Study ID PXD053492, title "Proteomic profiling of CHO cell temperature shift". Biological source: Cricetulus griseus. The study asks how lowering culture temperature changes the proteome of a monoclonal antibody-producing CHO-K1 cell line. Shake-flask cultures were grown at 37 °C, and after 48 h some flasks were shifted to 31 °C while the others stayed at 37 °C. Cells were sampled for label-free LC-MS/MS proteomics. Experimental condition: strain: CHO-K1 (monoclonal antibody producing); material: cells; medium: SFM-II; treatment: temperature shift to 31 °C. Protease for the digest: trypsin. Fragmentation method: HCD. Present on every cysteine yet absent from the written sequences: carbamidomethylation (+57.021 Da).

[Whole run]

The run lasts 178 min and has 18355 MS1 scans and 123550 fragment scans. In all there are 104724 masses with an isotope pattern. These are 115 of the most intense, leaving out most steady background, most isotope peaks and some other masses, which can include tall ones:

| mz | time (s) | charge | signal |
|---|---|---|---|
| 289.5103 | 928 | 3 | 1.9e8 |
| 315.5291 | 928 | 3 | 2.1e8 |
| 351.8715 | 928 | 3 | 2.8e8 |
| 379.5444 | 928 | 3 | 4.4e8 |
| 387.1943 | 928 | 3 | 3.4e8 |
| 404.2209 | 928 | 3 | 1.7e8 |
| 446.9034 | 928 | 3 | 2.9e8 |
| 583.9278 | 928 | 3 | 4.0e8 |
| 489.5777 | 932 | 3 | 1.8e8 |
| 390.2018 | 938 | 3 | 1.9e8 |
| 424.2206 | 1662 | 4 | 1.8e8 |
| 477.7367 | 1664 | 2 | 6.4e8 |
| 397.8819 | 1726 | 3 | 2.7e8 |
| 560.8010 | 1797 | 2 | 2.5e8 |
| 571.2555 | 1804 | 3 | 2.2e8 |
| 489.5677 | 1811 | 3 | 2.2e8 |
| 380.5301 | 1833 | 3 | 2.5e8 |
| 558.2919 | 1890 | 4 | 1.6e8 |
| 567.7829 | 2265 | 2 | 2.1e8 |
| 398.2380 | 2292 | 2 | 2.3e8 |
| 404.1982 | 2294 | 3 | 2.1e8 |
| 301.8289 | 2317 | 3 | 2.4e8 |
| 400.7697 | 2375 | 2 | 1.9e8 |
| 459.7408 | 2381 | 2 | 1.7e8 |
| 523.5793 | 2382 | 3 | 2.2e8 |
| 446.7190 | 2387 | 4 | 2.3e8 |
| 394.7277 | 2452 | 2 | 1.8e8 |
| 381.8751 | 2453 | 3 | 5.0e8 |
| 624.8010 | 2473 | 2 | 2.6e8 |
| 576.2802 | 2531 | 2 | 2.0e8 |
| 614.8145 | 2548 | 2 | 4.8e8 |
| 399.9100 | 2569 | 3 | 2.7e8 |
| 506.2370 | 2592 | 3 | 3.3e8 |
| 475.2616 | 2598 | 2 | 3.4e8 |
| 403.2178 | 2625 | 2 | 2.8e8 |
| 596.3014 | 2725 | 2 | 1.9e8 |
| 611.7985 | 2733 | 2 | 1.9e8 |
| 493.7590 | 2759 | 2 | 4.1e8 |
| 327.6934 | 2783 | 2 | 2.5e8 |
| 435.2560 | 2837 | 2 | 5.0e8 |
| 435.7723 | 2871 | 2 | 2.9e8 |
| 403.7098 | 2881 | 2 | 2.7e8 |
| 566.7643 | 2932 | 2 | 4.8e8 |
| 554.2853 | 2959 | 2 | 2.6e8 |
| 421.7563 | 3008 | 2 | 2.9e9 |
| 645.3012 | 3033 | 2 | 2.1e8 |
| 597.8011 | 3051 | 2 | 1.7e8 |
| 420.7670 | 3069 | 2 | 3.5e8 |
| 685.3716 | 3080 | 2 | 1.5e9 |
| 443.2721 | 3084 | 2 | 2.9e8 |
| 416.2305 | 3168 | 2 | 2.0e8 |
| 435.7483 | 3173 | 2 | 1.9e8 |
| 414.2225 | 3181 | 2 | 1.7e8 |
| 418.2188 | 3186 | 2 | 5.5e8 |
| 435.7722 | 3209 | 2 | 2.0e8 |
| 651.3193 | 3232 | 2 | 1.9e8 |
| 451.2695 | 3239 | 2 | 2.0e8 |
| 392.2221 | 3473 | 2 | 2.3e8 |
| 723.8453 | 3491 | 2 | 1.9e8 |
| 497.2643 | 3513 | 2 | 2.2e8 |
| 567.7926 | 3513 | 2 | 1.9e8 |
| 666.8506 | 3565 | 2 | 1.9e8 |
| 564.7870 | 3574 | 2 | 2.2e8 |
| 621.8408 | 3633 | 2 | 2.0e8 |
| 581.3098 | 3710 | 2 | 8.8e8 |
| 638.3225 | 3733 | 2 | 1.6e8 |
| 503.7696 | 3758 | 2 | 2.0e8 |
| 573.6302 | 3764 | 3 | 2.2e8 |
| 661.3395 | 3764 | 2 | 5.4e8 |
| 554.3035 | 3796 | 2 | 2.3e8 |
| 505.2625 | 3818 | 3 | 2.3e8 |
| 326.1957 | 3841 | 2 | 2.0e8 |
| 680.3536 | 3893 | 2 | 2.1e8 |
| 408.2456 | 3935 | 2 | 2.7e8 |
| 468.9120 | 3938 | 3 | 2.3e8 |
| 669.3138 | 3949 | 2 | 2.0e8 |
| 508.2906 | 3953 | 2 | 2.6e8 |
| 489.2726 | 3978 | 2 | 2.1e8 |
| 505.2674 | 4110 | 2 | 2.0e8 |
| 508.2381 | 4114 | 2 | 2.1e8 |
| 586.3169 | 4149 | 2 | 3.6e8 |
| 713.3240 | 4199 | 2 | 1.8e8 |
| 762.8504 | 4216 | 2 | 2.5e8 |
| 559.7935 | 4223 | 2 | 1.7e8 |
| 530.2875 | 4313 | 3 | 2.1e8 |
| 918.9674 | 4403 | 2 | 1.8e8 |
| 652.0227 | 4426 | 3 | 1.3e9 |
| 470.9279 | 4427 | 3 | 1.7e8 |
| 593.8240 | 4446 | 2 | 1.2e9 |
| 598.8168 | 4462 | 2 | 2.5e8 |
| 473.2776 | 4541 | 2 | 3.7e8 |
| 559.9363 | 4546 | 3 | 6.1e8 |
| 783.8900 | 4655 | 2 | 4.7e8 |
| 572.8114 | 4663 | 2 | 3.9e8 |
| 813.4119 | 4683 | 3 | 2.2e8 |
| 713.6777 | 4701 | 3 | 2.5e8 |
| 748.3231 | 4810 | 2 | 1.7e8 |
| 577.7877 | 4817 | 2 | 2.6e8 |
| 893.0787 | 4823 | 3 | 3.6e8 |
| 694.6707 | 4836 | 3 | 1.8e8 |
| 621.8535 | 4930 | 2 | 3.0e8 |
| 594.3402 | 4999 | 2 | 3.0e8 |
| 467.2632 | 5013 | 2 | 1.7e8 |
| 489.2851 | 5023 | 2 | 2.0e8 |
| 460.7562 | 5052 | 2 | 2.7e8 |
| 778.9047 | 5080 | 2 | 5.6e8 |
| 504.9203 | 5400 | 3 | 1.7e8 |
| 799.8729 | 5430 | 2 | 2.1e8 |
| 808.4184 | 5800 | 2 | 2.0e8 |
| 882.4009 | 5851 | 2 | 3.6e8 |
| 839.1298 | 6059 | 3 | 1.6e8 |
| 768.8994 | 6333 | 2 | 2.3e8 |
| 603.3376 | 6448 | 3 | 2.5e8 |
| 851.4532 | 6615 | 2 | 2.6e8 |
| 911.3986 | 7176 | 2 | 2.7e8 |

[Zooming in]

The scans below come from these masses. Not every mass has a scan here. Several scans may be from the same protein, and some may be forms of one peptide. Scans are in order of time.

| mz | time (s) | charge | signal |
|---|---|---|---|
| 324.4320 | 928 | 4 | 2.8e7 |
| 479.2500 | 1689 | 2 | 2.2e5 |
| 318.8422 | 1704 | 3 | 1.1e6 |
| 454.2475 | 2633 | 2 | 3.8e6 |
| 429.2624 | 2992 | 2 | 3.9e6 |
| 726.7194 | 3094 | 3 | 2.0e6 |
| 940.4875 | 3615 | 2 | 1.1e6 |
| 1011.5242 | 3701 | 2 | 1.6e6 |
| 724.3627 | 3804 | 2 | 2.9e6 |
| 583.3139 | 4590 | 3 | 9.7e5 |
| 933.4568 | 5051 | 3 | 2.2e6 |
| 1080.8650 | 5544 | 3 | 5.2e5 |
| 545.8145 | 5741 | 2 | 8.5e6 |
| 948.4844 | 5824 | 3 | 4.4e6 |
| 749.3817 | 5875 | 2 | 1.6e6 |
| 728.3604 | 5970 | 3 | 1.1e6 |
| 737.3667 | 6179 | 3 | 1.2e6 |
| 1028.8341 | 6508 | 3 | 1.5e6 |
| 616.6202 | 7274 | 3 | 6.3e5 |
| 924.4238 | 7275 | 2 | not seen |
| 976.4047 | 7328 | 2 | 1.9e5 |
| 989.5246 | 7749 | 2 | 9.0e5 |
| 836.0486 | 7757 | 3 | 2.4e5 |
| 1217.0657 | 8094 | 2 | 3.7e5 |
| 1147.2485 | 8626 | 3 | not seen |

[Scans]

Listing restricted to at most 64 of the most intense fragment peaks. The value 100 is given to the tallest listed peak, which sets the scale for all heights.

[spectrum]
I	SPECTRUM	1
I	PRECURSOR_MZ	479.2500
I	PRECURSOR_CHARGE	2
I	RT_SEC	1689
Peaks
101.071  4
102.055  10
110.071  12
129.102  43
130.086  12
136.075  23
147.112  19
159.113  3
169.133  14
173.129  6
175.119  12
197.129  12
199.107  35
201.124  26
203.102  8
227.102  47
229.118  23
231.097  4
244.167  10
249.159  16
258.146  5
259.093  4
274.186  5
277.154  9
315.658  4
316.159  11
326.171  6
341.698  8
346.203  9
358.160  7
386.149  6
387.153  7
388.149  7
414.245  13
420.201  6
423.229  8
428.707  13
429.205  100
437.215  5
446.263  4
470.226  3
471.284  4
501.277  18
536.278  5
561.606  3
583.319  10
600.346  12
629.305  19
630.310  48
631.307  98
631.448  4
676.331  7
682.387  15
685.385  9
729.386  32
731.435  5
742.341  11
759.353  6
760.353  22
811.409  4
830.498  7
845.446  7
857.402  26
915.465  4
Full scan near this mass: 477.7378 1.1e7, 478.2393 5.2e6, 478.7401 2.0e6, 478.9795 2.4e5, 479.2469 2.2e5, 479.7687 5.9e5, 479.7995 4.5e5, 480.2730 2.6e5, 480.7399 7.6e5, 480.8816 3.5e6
Matched peaks: 175.119 [y1]; 414.245 [y4]; 501.277 [y5]; 600.346 [y6]; 729.386 [y7]; 229.118 [b2]; 358.160 [b3]; 583.319 [y6-NH3]; 201.124 [a2]; 102.055 [E immonium]
Candidate sequences:
- VEEVSPAAR [almost certain]

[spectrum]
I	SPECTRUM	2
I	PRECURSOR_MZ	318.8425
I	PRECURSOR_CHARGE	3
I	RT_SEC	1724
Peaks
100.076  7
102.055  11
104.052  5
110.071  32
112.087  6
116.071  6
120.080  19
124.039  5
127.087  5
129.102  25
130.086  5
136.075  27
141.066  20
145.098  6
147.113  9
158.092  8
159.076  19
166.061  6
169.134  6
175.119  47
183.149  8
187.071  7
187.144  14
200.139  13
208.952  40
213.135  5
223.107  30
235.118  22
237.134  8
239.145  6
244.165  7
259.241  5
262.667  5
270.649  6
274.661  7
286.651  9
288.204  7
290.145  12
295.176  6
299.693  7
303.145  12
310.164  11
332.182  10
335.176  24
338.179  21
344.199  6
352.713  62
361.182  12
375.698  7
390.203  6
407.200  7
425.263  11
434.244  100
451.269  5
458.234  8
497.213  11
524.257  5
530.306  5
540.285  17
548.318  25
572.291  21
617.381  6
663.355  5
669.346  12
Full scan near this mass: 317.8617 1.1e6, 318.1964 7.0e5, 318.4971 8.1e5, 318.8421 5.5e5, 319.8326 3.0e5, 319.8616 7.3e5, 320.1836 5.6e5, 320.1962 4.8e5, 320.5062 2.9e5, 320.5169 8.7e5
Matched peaks: 175.119 [y1]; 338.179 [y2]; 572.291 [y4]; 286.651 [y4++]; 669.346 [y5]; 335.176 [y5++]; 158.092 [y1-NH3]; 145.098 [a2]; 110.071 [H immonium]; 112.087 [R-NH3 immonium]; 136.075 [Y immonium]
Candidate sequences:
- ATLPPHYR [highly likely]

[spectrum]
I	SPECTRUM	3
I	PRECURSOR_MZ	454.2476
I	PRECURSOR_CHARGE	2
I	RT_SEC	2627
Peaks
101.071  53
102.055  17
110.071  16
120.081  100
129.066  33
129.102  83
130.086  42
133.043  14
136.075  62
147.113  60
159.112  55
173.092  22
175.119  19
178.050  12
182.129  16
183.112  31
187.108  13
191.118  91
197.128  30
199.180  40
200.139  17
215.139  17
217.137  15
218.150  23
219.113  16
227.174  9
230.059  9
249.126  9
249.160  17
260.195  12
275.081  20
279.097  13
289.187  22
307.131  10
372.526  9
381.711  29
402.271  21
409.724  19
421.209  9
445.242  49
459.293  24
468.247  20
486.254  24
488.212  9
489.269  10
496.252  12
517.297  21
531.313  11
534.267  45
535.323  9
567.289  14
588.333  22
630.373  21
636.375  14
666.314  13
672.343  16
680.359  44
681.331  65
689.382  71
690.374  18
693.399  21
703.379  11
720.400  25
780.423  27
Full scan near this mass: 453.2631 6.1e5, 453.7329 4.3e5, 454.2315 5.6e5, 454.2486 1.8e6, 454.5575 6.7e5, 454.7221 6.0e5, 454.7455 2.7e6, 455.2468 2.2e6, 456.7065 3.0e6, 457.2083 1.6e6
Matched peaks: 147.113 [y1]; 218.150 [y2]; 289.187 [y3]; 402.271 [y4]; 517.297 [y5]; 680.359 [y6]; 129.102 [y1-H2O]; 130.086 [y1-NH3]; 488.212 [b4-H2O]; 101.071 [a1]; 200.139 [a2]; 445.242 [p-H2O++]; 136.075 [Y immonium]
Candidate sequences:
- QVYDIAAK [almost certain]

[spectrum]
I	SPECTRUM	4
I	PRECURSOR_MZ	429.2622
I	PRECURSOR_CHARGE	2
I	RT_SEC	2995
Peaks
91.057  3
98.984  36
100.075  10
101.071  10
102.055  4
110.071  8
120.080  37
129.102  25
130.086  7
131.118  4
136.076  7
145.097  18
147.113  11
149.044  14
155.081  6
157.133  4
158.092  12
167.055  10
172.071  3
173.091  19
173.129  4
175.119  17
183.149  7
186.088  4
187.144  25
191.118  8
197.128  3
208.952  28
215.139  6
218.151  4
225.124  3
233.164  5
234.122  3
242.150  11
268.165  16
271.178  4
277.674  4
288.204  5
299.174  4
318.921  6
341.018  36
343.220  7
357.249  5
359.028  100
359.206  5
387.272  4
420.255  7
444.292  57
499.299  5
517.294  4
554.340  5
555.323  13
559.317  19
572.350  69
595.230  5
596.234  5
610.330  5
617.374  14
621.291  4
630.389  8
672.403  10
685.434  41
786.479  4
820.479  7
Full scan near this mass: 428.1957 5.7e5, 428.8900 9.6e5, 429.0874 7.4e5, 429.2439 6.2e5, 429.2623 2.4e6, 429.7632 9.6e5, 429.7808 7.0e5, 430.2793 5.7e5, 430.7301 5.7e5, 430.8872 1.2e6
Matched peaks: 175.119 [y1]; 288.204 [y2]; 387.272 [y3]; 444.292 [y4]; 572.350 [y5]; 685.434 [y6]; 343.220 [y6++]; 786.479 [y7]; 173.091 [b2]; 158.092 [y1-NH3]; 271.178 [y2-NH3]; 555.323 [y5-NH3]; 155.081 [b2-H2O]; 268.165 [b3-H2O]; 145.097 [a2]; 420.255 [p-H2O++]; 101.071 [Q immonium]
Candidate sequences:
- ATIQGVLR [almost certain]

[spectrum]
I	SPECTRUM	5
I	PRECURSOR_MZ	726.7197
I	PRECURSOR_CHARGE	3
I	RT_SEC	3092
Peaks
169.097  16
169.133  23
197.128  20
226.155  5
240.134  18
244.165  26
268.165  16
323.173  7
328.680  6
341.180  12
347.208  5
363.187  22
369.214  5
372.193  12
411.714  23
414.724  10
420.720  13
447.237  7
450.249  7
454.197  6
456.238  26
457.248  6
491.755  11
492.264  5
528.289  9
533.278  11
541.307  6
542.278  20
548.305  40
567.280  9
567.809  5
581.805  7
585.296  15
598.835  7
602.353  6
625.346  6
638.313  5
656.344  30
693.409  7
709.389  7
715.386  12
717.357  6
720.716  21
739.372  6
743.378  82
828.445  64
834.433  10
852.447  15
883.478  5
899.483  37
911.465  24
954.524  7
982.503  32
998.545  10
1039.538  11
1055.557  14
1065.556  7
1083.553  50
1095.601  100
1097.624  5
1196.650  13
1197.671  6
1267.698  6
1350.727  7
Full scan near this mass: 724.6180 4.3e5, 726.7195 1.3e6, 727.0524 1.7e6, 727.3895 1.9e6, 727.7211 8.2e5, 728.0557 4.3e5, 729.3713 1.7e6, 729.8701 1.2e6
Matched peaks: 244.165 [y2]; 602.353 [y6]; 828.445 [y8]; 414.724 [y8++]; 899.483 [y9]; 450.249 [y9++]; 998.545 [y10]; 1095.601 [y11]; 548.305 [y11++]; 1196.650 [y12]; 598.835 [y12++]; 1267.698 [y13]; 457.248 [b5]; 528.289 [b6]; 656.344 [b8]; 328.680 [b8++]; 743.378 [b9]; 372.193 [b9++]; 420.720 [b10++]; 911.465 [b11]; 456.238 [b11++]; 982.503 [b12]; 491.755 [b12++]; 1083.553 [b13]; 542.278 [b13++]; 1350.727 [b16]; 226.155 [y2-H2O]; 625.346 [y13-H2O++]; 709.389 [y15-H2O++]; 852.447 [y19-H2O++]; 363.187 [b9-H2O++]; 411.714 [b10-H2O++]; 447.237 [b11-H2O++]; 1065.556 [b13-H2O]; 533.278 [b13-H2O++]; 581.805 [b14-H2O++]; 715.386 [b17-H2O++]; 883.478 [a11]; 1055.557 [a13]; 720.716 [p-H2O+++]; 169.097 [internal PA]; 169.133 [internal PV-CO]; 197.128 [internal PV]; 240.134 [internal PAA]; 268.165 [internal PVA]; 341.180 [internal PAAT]; 369.214 [internal ATPV]
Candidate sequences:
- RAASAAGASPAATPVAPESGTIPK [almost certain]

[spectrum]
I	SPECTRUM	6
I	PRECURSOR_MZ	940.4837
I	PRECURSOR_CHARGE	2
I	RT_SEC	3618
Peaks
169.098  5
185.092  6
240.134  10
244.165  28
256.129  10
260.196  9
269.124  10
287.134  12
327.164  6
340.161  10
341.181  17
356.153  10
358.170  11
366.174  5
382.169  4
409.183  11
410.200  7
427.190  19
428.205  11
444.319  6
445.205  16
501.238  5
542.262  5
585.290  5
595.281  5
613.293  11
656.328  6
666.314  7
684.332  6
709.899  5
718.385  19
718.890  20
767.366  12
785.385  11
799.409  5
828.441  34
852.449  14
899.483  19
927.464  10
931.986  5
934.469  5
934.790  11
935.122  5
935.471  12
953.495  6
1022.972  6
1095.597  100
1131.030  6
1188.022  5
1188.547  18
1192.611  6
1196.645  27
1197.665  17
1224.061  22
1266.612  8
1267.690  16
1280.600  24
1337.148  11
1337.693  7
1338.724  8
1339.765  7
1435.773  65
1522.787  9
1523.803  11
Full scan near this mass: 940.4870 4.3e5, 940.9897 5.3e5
Against scan 5, this peptide measures about 298.18 Da lighter. Shared peaks include that scan's y2, y8, y9, y11, y12 and y13. Moved by the same mass: scan 5's b11 to 613.293 (b8 here), b12 to 684.332 (b9 here), b13 to 785.385 (b10 here).
Matched peaks: 244.165 [y2]; 828.441 [y8]; 899.483 [y9]; 1095.597 [y11]; 1196.645 [y12]; 1267.690 [y13]; 1338.724 [y14]; 1435.773 [y15]; 718.385 [y15++]; 1522.787 [y16]; 287.134 [b4]; 358.170 [b5]; 445.205 [b6]; 542.262 [b7]; 613.293 [b8]; 684.332 [b9]; 785.385 [b10]; 852.449 [y19-H2O++]; 269.124 [b4-H2O]; 340.161 [b5-H2O]; 427.190 [b6-H2O]; 595.281 [b8-H2O]; 666.314 [b9-H2O]; 767.366 [b10-H2O]; 931.986 [p-NH3++]; 169.098 [internal PA]; 185.092 [internal SP]; 240.134 [internal PAA]; 256.129 [internal ASP]; 327.164 [internal ASPA]; 341.181 [internal PAAT]; 585.290 [internal PESGTI]; 718.890 [y15++ isotope]; 1523.803 [y16 isotope]
Candidate sequences:
- SAAGASPAATPVAPESGTIPK [almost certain]

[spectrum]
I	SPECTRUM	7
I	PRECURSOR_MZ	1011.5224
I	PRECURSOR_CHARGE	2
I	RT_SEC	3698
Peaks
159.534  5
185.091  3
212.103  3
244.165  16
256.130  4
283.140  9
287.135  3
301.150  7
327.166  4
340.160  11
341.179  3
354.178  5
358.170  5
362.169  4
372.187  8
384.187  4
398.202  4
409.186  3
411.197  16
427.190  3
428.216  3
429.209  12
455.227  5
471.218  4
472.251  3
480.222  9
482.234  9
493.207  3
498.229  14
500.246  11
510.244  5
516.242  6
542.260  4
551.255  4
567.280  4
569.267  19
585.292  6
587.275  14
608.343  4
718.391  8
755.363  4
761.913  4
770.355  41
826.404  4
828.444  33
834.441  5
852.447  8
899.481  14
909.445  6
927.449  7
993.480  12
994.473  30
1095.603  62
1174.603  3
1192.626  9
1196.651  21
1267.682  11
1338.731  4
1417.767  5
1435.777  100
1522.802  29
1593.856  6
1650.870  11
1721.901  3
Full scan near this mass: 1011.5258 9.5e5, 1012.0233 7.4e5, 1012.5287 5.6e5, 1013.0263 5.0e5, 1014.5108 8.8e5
Compared with scan 6, this peptide measures about 142.08 Da heavier. The peaks in common include that scan's y9, y11, y12, y13, y14, y15, y15++ and y16. Shifted by that mass: scan 6's b4 to 429.209 (b6 here), b5 to 500.246 (b7 here), b6 to 587.275 (b8 here), b8 to 755.363 (b10 here), b9 to 826.404 (b11 here).
Matched peaks: 244.165 [y2]; 828.444 [y8]; 899.481 [y9]; 1095.603 [y11]; 1196.651 [y12]; 1267.682 [y13]; 1338.731 [y14]; 1435.777 [y15]; 718.391 [y15++]; 1522.802 [y16]; 761.913 [y16++]; 1593.856 [y17]; 1650.870 [y18]; 1721.901 [y19]; 301.150 [b4]; 372.187 [b5]; 429.209 [b6]; 500.246 [b7]; 587.275 [b8]; 755.363 [b10]; 826.404 [b11]; 927.449 [b12]; 1417.767 [y15-H2O]; 852.447 [y19-H2O++]; 212.103 [b3-H2O]; 283.140 [b4-H2O]; 354.178 [b5-H2O]; 411.197 [b6-H2O]; 482.234 [b7-H2O]; 569.267 [b8-H2O]; 909.445 [b12-H2O]; 472.251 [a7]; 185.091 [internal SP]; 256.130 [internal ASP]; 287.135 [internal SAAG]; 327.166 [internal ASPA]; 341.179 [internal PAAT]
Candidate sequences:
- AASAAGASPAATPVAPESGTIPK [almost certain]

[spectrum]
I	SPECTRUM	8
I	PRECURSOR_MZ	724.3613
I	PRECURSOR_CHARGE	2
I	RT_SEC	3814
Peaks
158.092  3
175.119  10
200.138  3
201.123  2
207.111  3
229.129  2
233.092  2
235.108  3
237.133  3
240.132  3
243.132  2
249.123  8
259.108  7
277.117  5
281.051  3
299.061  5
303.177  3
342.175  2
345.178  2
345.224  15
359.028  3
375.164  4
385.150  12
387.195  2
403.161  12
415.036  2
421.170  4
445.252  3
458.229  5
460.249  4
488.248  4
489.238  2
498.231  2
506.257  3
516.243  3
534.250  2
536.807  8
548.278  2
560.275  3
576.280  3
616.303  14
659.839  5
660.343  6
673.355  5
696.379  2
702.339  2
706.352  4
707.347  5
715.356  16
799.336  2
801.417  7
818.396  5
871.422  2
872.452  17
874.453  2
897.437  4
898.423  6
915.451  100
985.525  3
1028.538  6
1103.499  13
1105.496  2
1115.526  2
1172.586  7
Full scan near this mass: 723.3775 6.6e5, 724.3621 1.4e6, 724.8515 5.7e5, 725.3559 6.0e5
Matched peaks: 175.119 [y1]; 445.252 [y4]; 560.275 [y5]; 673.355 [y6]; 801.417 [y7]; 872.452 [y8]; 985.525 [y9]; 235.108 [b2]; 576.280 [b5]; 158.092 [y1-NH3]; 871.422 [b8-NH3]; 207.111 [a2]; 548.278 [a5]; 715.356 [p-H2O++]
Candidate sequences:
- YANNLAQLDNGVR [highly likely]

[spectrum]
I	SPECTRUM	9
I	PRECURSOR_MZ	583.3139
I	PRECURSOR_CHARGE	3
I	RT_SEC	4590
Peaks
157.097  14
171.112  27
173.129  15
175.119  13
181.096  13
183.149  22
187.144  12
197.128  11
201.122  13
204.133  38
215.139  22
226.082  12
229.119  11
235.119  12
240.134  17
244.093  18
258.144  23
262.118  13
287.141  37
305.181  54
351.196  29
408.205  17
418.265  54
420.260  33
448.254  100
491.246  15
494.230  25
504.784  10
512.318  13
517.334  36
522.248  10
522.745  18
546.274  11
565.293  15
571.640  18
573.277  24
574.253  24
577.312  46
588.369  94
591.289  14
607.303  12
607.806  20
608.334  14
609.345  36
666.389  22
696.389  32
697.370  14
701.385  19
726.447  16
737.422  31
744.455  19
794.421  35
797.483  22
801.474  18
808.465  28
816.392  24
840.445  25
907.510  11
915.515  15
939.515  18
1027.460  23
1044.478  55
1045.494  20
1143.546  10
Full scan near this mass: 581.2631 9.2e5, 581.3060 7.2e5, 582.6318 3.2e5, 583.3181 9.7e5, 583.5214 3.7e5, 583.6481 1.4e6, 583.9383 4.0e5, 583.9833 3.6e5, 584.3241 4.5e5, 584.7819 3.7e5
Matched peaks: 204.133 [y2]; 305.181 [y3]; 418.265 [y4]; 517.334 [y5]; 588.369 [y6]; 744.455 [y8]; 801.474 [y9]; 915.515 [y10]; 696.389 [y14++]; 244.093 [b2]; 591.289 [b5]; 201.122 [y4-NH3++]; 726.447 [y8-H2O]; 226.082 [b2-H2O]; 573.277 [b5-H2O]; 574.253 [b5-NH3]; 287.141 [b5-H2O++]; 816.392 [b7-NH3]; 408.205 [b7-H2O++]; 494.230 [b9-NH3++]; 1044.478 [b10-NH3]; 522.248 [b10-H2O++]; 522.745 [b10-NH3++]; 1143.546 [b11-NH3]; 607.303 [b12-H2O++]; 577.312 [p-H2O+++]; 157.097 [internal GV]; 171.112 [internal VA]; 187.144 [internal LT-CO]; 197.128 [internal LT-H2O]; 215.139 [internal LT]; 229.119 [internal DL]; 235.119 [internal PH]
Candidate sequences:
- QDLPHIENGGVAVLTGK [almost certain]

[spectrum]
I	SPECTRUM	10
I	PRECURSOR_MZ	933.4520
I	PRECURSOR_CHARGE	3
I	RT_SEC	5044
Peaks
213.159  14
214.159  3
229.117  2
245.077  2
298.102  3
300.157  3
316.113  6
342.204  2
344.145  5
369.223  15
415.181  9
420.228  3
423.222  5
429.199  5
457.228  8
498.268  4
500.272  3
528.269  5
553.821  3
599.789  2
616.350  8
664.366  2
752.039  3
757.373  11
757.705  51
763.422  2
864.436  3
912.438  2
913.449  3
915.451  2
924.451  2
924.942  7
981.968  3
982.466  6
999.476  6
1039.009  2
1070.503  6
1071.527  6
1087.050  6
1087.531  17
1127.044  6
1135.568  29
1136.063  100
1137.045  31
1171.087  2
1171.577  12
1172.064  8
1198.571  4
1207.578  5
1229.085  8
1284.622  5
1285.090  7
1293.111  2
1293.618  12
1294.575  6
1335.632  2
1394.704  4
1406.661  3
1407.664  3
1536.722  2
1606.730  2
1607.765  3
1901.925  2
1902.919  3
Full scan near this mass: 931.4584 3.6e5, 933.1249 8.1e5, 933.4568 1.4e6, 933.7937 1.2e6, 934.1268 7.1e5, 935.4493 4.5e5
Matched peaks: 369.223 [y3]; 498.268 [y4]; 912.438 [y8]; 999.476 [y9]; 1070.503 [y10]; 1207.578 [y11]; 1335.632 [y12]; 1406.661 [y13]; 1606.730 [y15]; 924.942 [y17++]; 982.466 [y18++]; 1039.009 [y19++]; 1087.531 [y20++]; 1136.063 [y21++]; 1171.577 [y22++]; 1229.085 [y23++]; 1293.618 [y24++]; 213.159 [b2]; 342.204 [b3]; 457.228 [b4]; 528.269 [b5]; 1127.044 [y21-H2O++]; 1285.090 [y24-NH3++]; 500.272 [a5]; 229.117 [internal VE]; 245.077 [internal ED]; 298.102 [internal EDA-H2O]; 316.113 [internal EDA]; 344.145 [internal VED]; 415.181 [internal VEDA]; 423.222 [internal PPID]; 429.199 [internal DLQ(deam)A]; 1407.664 [y13 isotope]
Candidate sequences:
- IVEDAPPIDLQ(deam)AEAQHASGEVEEPPR [highly likely]

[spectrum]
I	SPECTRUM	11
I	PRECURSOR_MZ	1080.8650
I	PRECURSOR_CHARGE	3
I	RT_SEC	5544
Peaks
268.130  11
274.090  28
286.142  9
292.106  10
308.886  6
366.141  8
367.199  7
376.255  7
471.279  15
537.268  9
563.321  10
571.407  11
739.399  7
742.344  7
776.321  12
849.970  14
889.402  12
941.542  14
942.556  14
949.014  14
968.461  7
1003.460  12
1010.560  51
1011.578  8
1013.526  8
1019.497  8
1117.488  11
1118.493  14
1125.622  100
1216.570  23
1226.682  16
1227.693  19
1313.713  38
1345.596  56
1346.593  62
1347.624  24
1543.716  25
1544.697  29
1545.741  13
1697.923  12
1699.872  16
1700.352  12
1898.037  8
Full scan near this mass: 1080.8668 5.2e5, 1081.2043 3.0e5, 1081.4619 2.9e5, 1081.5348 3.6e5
Matched peaks: 571.407 [y5]; 941.542 [y9]; 471.279 [y9++]; 1125.622 [y11]; 563.321 [y11++]; 1226.682 [y12]; 1313.713 [y13]; 1697.923 [y17]; 776.321 [b7]; 889.402 [b8]; 1003.460 [b9]; 1117.488 [b11]; 1216.570 [b12]; 1345.596 [b13]; 1543.716 [b15]; 1010.560 [y10-H2O]; 268.130 [internal GVE-H2O]; 286.142 [internal GVE]; 1118.493 [b11 isotope]; 1227.693 [y12 isotope]; 1346.593 [b13 isotope]
Candidate sequences:
- RDTSNSDINGGVEPTPSTVSTPSPSADLLGLR [highly likely]

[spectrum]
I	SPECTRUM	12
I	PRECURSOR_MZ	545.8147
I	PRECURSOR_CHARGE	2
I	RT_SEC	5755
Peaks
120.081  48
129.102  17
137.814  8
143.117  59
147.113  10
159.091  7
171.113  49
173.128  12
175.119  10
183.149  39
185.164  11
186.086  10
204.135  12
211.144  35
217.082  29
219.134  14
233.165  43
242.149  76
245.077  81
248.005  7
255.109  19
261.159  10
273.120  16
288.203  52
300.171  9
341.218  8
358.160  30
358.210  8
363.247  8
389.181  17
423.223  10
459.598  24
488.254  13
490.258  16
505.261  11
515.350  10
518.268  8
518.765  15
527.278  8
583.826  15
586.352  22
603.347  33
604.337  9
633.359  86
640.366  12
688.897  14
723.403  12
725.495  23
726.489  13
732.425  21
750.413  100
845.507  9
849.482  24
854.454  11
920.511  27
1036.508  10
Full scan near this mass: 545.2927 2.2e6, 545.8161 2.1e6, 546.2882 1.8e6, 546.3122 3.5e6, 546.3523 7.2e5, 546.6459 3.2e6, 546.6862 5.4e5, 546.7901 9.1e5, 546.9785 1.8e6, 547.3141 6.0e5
Matched peaks: 175.119 [y1]; 288.203 [y2]; 490.258 [y4]; 603.347 [y5]; 750.413 [y6]; 849.482 [y7]; 920.511 [y8]; 171.113 [b2]; 242.149 [b3]; 341.218 [b4]; 143.117 [a2]; 120.081 [F immonium]
Candidate sequences:
- GLAVFISDIR [almost certain]

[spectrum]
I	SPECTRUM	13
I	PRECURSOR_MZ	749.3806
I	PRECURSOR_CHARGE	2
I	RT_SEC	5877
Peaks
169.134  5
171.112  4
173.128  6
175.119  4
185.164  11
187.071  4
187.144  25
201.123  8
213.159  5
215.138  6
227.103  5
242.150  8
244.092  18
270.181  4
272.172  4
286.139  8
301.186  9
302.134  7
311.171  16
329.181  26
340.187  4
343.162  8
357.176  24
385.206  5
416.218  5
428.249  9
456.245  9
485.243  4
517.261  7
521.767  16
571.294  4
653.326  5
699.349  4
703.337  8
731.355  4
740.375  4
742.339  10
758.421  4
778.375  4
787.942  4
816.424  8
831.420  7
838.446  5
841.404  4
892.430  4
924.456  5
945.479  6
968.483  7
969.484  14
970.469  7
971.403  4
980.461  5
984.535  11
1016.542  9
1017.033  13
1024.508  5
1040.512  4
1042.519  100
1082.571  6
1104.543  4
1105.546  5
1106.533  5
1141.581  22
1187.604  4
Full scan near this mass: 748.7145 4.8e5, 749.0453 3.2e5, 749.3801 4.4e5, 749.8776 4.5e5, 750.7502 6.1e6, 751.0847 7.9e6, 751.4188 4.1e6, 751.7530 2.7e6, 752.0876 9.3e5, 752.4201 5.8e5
Matched peaks: 301.186 [y3]; 416.218 [y4]; 517.261 [y5]; 703.337 [y6]; 816.424 [y7]; 945.479 [y8]; 1042.519 [y9]; 521.767 [y9++]; 1141.581 [y10]; 571.294 [y10++]; 187.071 [b2]; 244.092 [b3]; 357.176 [b4]; 456.245 [b5]; 1024.508 [y9-H2O]; 329.181 [a4]; 428.249 [a5]; 740.375 [p-H2O++]; 171.112 [internal GI]; 185.164 [internal IV-CO]; 213.159 [internal IV]; 227.103 [internal PE]; 270.181 [internal GIV]; 286.139 [internal DGI]; 340.187 [internal PEI]; 385.206 [internal DGIV]; 742.339 [internal PEIWTD]
Candidate sequences:
- ADGIVPEIWTDGPK [almost certain]

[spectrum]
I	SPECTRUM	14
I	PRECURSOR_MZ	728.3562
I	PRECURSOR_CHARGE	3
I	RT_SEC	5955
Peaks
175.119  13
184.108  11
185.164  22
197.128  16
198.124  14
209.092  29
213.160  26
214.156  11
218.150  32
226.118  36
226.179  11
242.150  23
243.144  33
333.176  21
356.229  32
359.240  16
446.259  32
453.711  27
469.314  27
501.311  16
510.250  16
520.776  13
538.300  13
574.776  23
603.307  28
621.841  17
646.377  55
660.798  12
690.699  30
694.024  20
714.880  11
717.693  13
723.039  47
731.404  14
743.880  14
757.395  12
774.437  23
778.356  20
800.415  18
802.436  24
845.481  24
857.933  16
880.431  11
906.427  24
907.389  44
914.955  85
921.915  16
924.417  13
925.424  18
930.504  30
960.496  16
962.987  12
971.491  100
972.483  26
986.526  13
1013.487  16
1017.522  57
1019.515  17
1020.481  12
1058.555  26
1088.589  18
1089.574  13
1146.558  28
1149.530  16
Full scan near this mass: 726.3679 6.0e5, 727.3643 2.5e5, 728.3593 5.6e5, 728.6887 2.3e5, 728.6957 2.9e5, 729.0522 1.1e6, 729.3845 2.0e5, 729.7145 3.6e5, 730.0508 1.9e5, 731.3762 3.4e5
Matched peaks: 218.150 [y2]; 333.176 [y3]; 446.259 [y4]; 646.377 [y6]; 774.437 [y7]; 845.481 [y8]; 960.496 [y9]; 1017.522 [y10]; 1146.558 [y11]; 921.915 [y17++]; 242.150 [b2]; 924.417 [b8]; 757.395 [y7-NH3]; 778.356 [b7-NH3]; 906.427 [b8-H2O]; 907.389 [b8-NH3]; 453.711 [b8-H2O++]; 1019.515 [b9-H2O]; 1020.481 [b9-NH3]; 510.250 [b9-H2O++]; 1149.530 [b10-NH3]; 574.776 [b10-H2O++]; 660.798 [b12-H2O++]; 214.156 [a2]
Candidate sequences:
- QLVGHMEELEGDAQSILDAK [almost certain]
Likely co-fragmented peptide: NKLNDLEDALQQAKEDLAR (3+), giving 175.119 [y1]; 243.144 [b2]; 356.229 [b3]; 359.240 [y3]; 603.307 [y5]; 731.404 [y6]; 802.436 [y7]; 930.504 [y8]; 1013.487 [b9]; 1058.555 [y9]

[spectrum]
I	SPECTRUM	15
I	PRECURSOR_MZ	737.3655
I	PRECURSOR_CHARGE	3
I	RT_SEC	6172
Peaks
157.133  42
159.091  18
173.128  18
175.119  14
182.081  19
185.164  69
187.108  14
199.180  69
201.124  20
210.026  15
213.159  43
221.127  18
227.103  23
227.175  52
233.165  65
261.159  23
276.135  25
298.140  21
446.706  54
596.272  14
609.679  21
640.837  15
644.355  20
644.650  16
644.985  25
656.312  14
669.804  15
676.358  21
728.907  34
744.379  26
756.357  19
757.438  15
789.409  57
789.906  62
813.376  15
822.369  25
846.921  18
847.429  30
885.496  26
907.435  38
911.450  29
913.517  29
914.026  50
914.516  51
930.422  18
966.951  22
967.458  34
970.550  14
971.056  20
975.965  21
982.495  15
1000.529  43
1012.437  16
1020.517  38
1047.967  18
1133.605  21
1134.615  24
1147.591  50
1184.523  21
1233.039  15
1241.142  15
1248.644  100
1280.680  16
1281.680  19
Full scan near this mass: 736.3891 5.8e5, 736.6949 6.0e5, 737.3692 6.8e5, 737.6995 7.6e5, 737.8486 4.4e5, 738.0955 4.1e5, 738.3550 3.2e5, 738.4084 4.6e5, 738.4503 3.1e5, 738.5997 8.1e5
Matched peaks: 744.379 [y6]; 907.435 [y7]; 1020.517 [y8]; 1133.605 [y9]; 1280.680 [y10]; 640.837 [y10++]; 676.358 [y11++]; 789.409 [y13++]; 846.921 [y14++]; 911.450 [y15++]; 261.159 [b2]; 930.422 [b8]; 966.951 [y16-NH3++]; 233.165 [a2]; 298.140 [internal PEA]; 789.906 [y13++ isotope]; 847.429 [y14++ isotope]; 967.458 [y16-NH3++ isotope]; 1134.615 [y9 isotope]; 1281.680 [y10 isotope]
Candidate sequences:
- LFQEDPEAFLLYHQGFQK [almost certain]
Likely co-fragmented peptide: ILTFDQLALESPK (2+), giving 227.175 [b2]; 644.355 [y6]; 757.438 [y7]; 1000.529 [y9]; 1147.591 [y10]; 1248.644 [y11]

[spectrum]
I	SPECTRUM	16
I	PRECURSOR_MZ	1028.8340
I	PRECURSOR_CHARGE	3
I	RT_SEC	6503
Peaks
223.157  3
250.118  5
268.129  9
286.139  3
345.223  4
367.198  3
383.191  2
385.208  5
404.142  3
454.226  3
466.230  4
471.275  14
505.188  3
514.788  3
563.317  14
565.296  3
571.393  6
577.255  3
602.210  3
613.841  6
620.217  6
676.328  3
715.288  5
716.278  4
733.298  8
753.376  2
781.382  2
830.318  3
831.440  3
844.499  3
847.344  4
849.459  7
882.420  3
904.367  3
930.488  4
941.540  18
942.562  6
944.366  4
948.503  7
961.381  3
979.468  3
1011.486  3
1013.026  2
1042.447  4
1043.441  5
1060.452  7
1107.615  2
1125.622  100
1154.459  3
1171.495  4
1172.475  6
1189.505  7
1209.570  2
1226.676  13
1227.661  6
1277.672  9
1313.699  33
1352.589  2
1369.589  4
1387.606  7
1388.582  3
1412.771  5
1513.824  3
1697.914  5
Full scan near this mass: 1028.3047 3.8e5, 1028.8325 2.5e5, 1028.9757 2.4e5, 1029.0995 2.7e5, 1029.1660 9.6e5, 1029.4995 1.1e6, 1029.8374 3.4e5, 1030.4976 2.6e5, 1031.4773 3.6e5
Against scan 11, the neutral mass is about 156.09 Da lighter. Recurring here: scan 11's y5, y9, y9++, y11, y11++, y12, y13 and y17. Moved by the same mass: scan 11's b7 to 620.217 (b6 here), b8 to 733.298 (b7 here), b11 to 961.381 (b10 here), b13 to 1189.505 (b12 here), b15 to 1387.606 (b14 here).
Matched peaks: 345.223 [y3]; 571.393 [y5]; 844.499 [y8]; 941.540 [y9]; 471.275 [y9++]; 514.788 [y10++]; 1125.622 [y11]; 563.317 [y11++]; 1226.676 [y12]; 613.841 [y12++]; 1313.699 [y13]; 1412.771 [y14]; 1513.824 [y15]; 1697.914 [y17]; 849.459 [y17++]; 948.503 [y19++]; 1013.026 [y20++]; 505.188 [b5]; 620.217 [b6]; 733.298 [b7]; 847.344 [b8]; 904.367 [b9]; 961.381 [b10]; 1060.452 [b11]; 1189.505 [b12]; 1387.606 [b14]; 1107.615 [y11-H2O]; 602.210 [b6-H2O]; 715.288 [b7-H2O]; 716.278 [b7-NH3]; 830.318 [b8-NH3]; 944.366 [b10-NH3]; 1042.447 [b11-H2O]; 1043.441 [b11-NH3]; 1171.495 [b12-H2O]; 1172.475 [b12-NH3]; 1369.589 [b14-H2O]; 268.129 [internal GVE-H2O]; 286.139 [internal GVE]; 383.191 [internal GVEP]; 385.208 [internal PSTV]; 404.142 [internal SNSD]
Candidate sequences:
- DTSNSDINGGVEPTPSTVSTPSPSADLLGLR [almost certain]

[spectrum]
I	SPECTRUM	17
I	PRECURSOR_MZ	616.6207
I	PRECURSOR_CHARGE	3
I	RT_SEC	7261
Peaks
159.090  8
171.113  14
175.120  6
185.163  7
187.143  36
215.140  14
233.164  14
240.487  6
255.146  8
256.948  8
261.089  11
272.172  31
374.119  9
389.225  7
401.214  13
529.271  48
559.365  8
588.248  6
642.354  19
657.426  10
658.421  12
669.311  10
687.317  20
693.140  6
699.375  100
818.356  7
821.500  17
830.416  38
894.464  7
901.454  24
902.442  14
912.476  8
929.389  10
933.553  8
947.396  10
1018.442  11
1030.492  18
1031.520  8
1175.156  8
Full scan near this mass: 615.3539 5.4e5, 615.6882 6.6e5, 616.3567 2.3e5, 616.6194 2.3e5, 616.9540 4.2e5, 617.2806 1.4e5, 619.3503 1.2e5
Matched peaks: 175.120 [y1]; 272.172 [y2]; 401.214 [y3]; 529.271 [y4]; 642.354 [y5]; 699.375 [y6]; 830.416 [y7]; 901.454 [y8]; 1030.492 [y9]; 215.140 [b2]; 588.248 [b5]; 687.317 [b6]; 818.356 [b7]; 947.396 [b8]; 1018.442 [b9]; 255.146 [y2-NH3]; 669.311 [b6-H2O]; 929.389 [b8-H2O]; 187.143 [a2]; 171.113 [internal GI]; 261.089 [internal ME]; 374.119 [internal EED]
Candidate sequences:
- TLEEDVMEAMGIQEPR [almost certain]

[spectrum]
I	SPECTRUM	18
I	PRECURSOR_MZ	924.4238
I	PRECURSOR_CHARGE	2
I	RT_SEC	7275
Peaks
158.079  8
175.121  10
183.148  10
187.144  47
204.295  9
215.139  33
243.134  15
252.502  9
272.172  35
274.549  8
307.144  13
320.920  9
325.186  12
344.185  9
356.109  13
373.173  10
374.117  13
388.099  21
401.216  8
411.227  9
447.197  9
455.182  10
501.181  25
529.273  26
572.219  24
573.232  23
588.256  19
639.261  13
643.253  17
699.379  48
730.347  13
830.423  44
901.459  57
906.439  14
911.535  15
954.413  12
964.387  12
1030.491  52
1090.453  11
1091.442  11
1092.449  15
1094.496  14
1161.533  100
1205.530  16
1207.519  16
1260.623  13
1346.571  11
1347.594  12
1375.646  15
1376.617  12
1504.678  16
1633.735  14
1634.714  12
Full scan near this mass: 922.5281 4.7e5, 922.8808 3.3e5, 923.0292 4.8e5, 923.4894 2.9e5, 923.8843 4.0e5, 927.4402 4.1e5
Same neutral mass as scan 17, in a different charge state and at about the same time. Recurring here: scan 17's y1, y2, y3, y4, y6, y7, y8 and y9.
Matched peaks: 175.121 [y1]; 272.172 [y2]; 401.216 [y3]; 529.273 [y4]; 699.379 [y6]; 830.423 [y7]; 901.459 [y8]; 1030.491 [y9]; 1161.533 [y10]; 1260.623 [y11]; 1375.646 [y12]; 1504.678 [y13]; 1633.735 [y14]; 215.139 [b2]; 344.185 [b3]; 588.256 [b5]; 187.144 [a2]; 243.134 [internal LE]
Candidate sequences:
- TLEEDVMEAMGIQEPR [almost certain]

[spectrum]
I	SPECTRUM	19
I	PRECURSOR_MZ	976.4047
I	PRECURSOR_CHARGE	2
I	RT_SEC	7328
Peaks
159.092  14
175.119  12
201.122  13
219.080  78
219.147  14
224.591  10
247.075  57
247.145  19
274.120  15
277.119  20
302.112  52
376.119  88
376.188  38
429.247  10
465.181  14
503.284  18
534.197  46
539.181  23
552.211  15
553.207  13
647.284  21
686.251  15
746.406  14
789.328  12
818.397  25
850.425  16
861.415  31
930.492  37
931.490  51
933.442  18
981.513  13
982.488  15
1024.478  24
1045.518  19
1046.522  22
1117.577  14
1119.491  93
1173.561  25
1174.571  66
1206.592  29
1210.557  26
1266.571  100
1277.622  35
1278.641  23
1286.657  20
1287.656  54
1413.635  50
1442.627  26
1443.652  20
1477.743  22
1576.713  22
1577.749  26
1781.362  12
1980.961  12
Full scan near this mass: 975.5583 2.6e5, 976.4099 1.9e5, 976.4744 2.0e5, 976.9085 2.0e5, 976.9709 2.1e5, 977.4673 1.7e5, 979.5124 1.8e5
Matched peaks: 503.284 [y4]; 818.397 [y6]; 933.442 [y7]; 1119.491 [y9]; 1266.571 [y10]; 1413.635 [y11]; 1576.713 [y12]; 247.075 [b2]; 376.119 [b3]; 539.181 [b4]; 686.251 [b5]; 219.080 [a2]; 159.092 [W immonium]
Candidate sequences:
- DMEYFFGEDWEEQVK [almost certain]
Likely co-fragmented peptide: DWYSILGADPSANVSDLK (2+), giving 302.112 [b2]; 465.181 [b3]; 552.211 [b4]; 746.406 [y7]; 930.492 [y9]; 1045.518 [y10]; 1286.657 [y13]

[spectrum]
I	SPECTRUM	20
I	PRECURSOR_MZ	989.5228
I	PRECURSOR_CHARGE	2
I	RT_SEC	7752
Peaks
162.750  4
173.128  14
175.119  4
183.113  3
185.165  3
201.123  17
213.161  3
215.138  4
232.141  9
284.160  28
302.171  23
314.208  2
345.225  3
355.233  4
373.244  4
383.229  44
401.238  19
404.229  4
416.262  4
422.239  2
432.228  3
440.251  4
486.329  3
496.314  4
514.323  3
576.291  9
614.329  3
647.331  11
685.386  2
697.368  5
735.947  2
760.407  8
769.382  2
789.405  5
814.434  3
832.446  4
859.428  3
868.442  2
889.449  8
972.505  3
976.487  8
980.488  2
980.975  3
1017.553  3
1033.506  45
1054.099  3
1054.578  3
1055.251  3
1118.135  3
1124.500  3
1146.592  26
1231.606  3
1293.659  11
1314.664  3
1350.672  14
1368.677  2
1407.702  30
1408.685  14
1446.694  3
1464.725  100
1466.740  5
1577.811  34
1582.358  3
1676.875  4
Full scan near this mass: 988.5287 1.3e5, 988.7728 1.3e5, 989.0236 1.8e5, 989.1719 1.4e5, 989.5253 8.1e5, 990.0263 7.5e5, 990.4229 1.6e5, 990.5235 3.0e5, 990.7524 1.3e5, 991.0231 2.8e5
Matched peaks: 175.119 [y1]; 232.141 [y2]; 345.225 [y3]; 416.262 [y4]; 576.291 [y5]; 647.331 [y6]; 760.407 [y7]; 889.449 [y8]; 976.487 [y9]; 1033.506 [y10]; 1146.592 [y11]; 1293.659 [y12]; 1350.672 [y13]; 1407.702 [y14]; 1464.725 [y15]; 1577.811 [y16]; 789.405 [y16++]; 1676.875 [y17]; 201.123 [b2]; 302.171 [b3]; 401.238 [b4]; 514.323 [b5]; 685.386 [b8]; 183.113 [b2-H2O]; 284.160 [b3-H2O]; 383.229 [b4-H2O]; 496.314 [b5-H2O]; 173.128 [a2]; 373.244 [a4]; 486.329 [a5]; 185.165 [internal VI-CO]; 213.161 [internal VI]; 215.138 [internal IT]; 314.208 [internal ITV]
Candidate sequences:
- SITVIGGGFLGSELACALGR [almost certain]

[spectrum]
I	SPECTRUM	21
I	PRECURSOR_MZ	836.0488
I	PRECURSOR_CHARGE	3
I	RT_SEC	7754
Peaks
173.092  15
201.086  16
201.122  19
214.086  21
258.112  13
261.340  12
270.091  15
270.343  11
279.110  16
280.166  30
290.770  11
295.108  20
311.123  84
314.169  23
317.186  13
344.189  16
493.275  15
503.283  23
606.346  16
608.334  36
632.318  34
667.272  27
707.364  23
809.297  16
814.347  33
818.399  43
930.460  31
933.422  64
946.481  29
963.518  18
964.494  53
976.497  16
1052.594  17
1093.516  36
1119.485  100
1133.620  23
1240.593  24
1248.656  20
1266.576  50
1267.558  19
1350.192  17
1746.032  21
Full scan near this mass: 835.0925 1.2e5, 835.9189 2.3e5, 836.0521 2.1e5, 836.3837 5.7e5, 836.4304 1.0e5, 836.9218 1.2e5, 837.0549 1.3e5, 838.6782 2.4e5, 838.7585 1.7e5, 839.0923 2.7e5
Compared with scan 19, the neutral mass is about 554.33 Da heavier. The peaks in common include scan 19's y4, y6, y7, y9 and y10. Moved by the same mass: that scan's b3 to 930.460 (b8 here), b4 to 1093.516 (b9 here), b5 to 1240.593 (b10 here).
Matched peaks: 503.283 [y4]; 632.318 [y5]; 818.399 [y6]; 933.422 [y7]; 1119.485 [y9]; 1266.576 [y10]; 201.086 [b2]; 314.169 [b3]; 930.460 [b8]; 1093.516 [b9]; 1240.593 [b10]; 173.092 [a2]
Candidate sequences:
- EALIKDMEYFFGEDWEEQVK [almost certain]

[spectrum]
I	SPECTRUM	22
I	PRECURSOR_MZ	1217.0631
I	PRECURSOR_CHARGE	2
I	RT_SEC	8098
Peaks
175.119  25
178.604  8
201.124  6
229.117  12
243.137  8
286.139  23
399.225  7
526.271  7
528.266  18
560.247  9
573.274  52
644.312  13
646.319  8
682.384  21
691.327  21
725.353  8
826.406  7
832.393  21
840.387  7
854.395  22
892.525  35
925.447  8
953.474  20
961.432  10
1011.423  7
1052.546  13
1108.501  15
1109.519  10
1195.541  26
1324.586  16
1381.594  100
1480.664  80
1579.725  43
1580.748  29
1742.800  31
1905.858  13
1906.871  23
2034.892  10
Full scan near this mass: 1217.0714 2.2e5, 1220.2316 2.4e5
Matched peaks: 175.119 [y1]; 573.274 [y4]; 644.312 [y5]; 832.393 [y7]; 961.432 [y8]; 1108.501 [y9]; 1195.541 [y10]; 1324.586 [y11]; 1381.594 [y12]; 1480.664 [y13]; 1579.725 [y14]; 1742.800 [y15]; 1905.858 [y16]; 2034.892 [y17]; 229.117 [b2]; 286.139 [b3]; 399.225 [b4]; 528.266 [b5]; 691.327 [b6]; 854.395 [b7]; 953.474 [b8]; 1052.546 [b9]; 201.124 [a2]; 1906.871 [y16 isotope]
Candidate sequences:
- DLGLEYYVVGESFETSAPWDR [almost certain]

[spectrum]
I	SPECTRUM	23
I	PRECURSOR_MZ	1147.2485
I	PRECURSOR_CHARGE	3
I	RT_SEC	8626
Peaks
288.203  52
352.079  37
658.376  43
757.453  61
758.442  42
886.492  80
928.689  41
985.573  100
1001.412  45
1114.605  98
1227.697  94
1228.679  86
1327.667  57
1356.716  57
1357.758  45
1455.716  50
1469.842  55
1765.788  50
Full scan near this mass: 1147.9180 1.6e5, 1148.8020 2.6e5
Matched peaks: 288.203 [y2]; 658.376 [y5]; 757.453 [y6]; 886.492 [y7]; 985.573 [y8]; 1114.605 [y9]; 1227.697 [y10]; 1356.716 [y11]; 1469.842 [y12]; 1327.667 [b11]
Candidate sequences:
- KLEELMQQLDVQADEEALELEVEVEQLLR [highly likely]

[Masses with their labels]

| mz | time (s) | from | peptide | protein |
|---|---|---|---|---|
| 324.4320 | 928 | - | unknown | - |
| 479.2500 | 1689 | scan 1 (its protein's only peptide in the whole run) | VEEVSPAAR | Dhrs13 (rests on one peptide) |
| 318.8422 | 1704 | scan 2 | ATLPPHYR | Mrpl24 |
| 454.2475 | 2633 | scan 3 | QVYDIAAK | Agps |
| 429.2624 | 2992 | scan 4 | ATIQGVLR | Ap2a1 |
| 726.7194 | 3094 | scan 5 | RAASAAGASPAATPVAPESGTIPK | Agps |
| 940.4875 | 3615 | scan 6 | SAAGASPAATPVAPESGTIPK | Agps |
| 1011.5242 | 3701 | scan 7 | AASAAGASPAATPVAPESGTIPK | Agps |
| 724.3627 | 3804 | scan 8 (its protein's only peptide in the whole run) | YANNLAQLDNGVR | Usp13 (rests on one peptide) |
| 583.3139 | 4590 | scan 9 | QDLPHIENGGVAVLTGK | Apoptosis-inducing factor 1, mitochondrial (A0A061HZ30) |
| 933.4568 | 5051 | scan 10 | IVEDAPPIDLQ(deam)AEAQHASGEVEEPPR | Polr2b |
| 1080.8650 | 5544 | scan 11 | RDTSNSDINGGVEPTPSTVSTPSPSADLLGLR | Ap2a1 |
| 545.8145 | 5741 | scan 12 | GLAVFISDIR | Ap2a1 |
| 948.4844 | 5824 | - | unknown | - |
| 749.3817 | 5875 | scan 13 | ADGIVPEIWTDGPK | Mrpl24 |
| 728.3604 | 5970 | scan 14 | QLVGHMEELEGDAQSILDAK | Adprs |
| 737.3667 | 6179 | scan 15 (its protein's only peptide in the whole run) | LFQEDPEAFLLYHQGFQK | Rrp8 (rests on one peptide) |
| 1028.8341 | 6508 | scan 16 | DTSNSDINGGVEPTPSTVSTPSPSADLLGLR | Ap2a1 |
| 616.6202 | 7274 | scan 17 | TLEEDVMEAMGIQEPR | Mrpl24 |
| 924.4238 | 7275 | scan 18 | TLEEDVMEAMGIQEPR | Mrpl24 |
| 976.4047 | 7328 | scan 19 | DMEYFFGEDWEEQVK | heme oxygenase (biliverdin-producing) (A0A061HW86) |
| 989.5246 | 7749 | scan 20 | SITVIGGGFLGSELACALGR | Apoptosis-inducing factor 1, mitochondrial (A0A061HZ30) |
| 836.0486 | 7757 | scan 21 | EALIKDMEYFFGEDWEEQVK | heme oxygenase (biliverdin-producing) (A0A061HW86) |
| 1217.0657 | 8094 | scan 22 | DLGLEYYVVGESFETSAPWDR | Agps |
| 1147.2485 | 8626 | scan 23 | KLEELMQQLDVQADEEALELEVEVEQLLR | Gorab |

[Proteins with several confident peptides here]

- Scans 2, 13, 17 and 18: 3 peptides of Large ribosomal subunit protein uL24m (Mrpl24, G3HG71). These scans cover residues 13-20, 162-175 and 193-208 of its 216 residues.
- Scans 3, 5, 6, 7 and 22: 5 peptides of Alkylglycerone-phosphate synthase (Agps, A0A8C2LHC6). These scans cover residues 74-97, 495-502 and 528-548 of its 670 residues.
- Scans 4, 11, 12 and 16: 4 peptides of AP-2 complex subunit alpha (Ap2a1, A0A8C2QD33). These scans cover residues 12-21, 557-564 and 633-664 of its 977 residues.
- Scans 9 and 20: 2 peptides of Apoptosis-inducing factor 1, mitochondrial (H671_xg19977, A0A061HZ30). These scans cover residues 235-251 and 322-341 of its 633 residues.
- Scans 19 and 21: 2 peptides of heme oxygenase (biliverdin-producing) (H671_7g18653, A0A061HW86). These scans cover residues 139-158 of its 348 residues.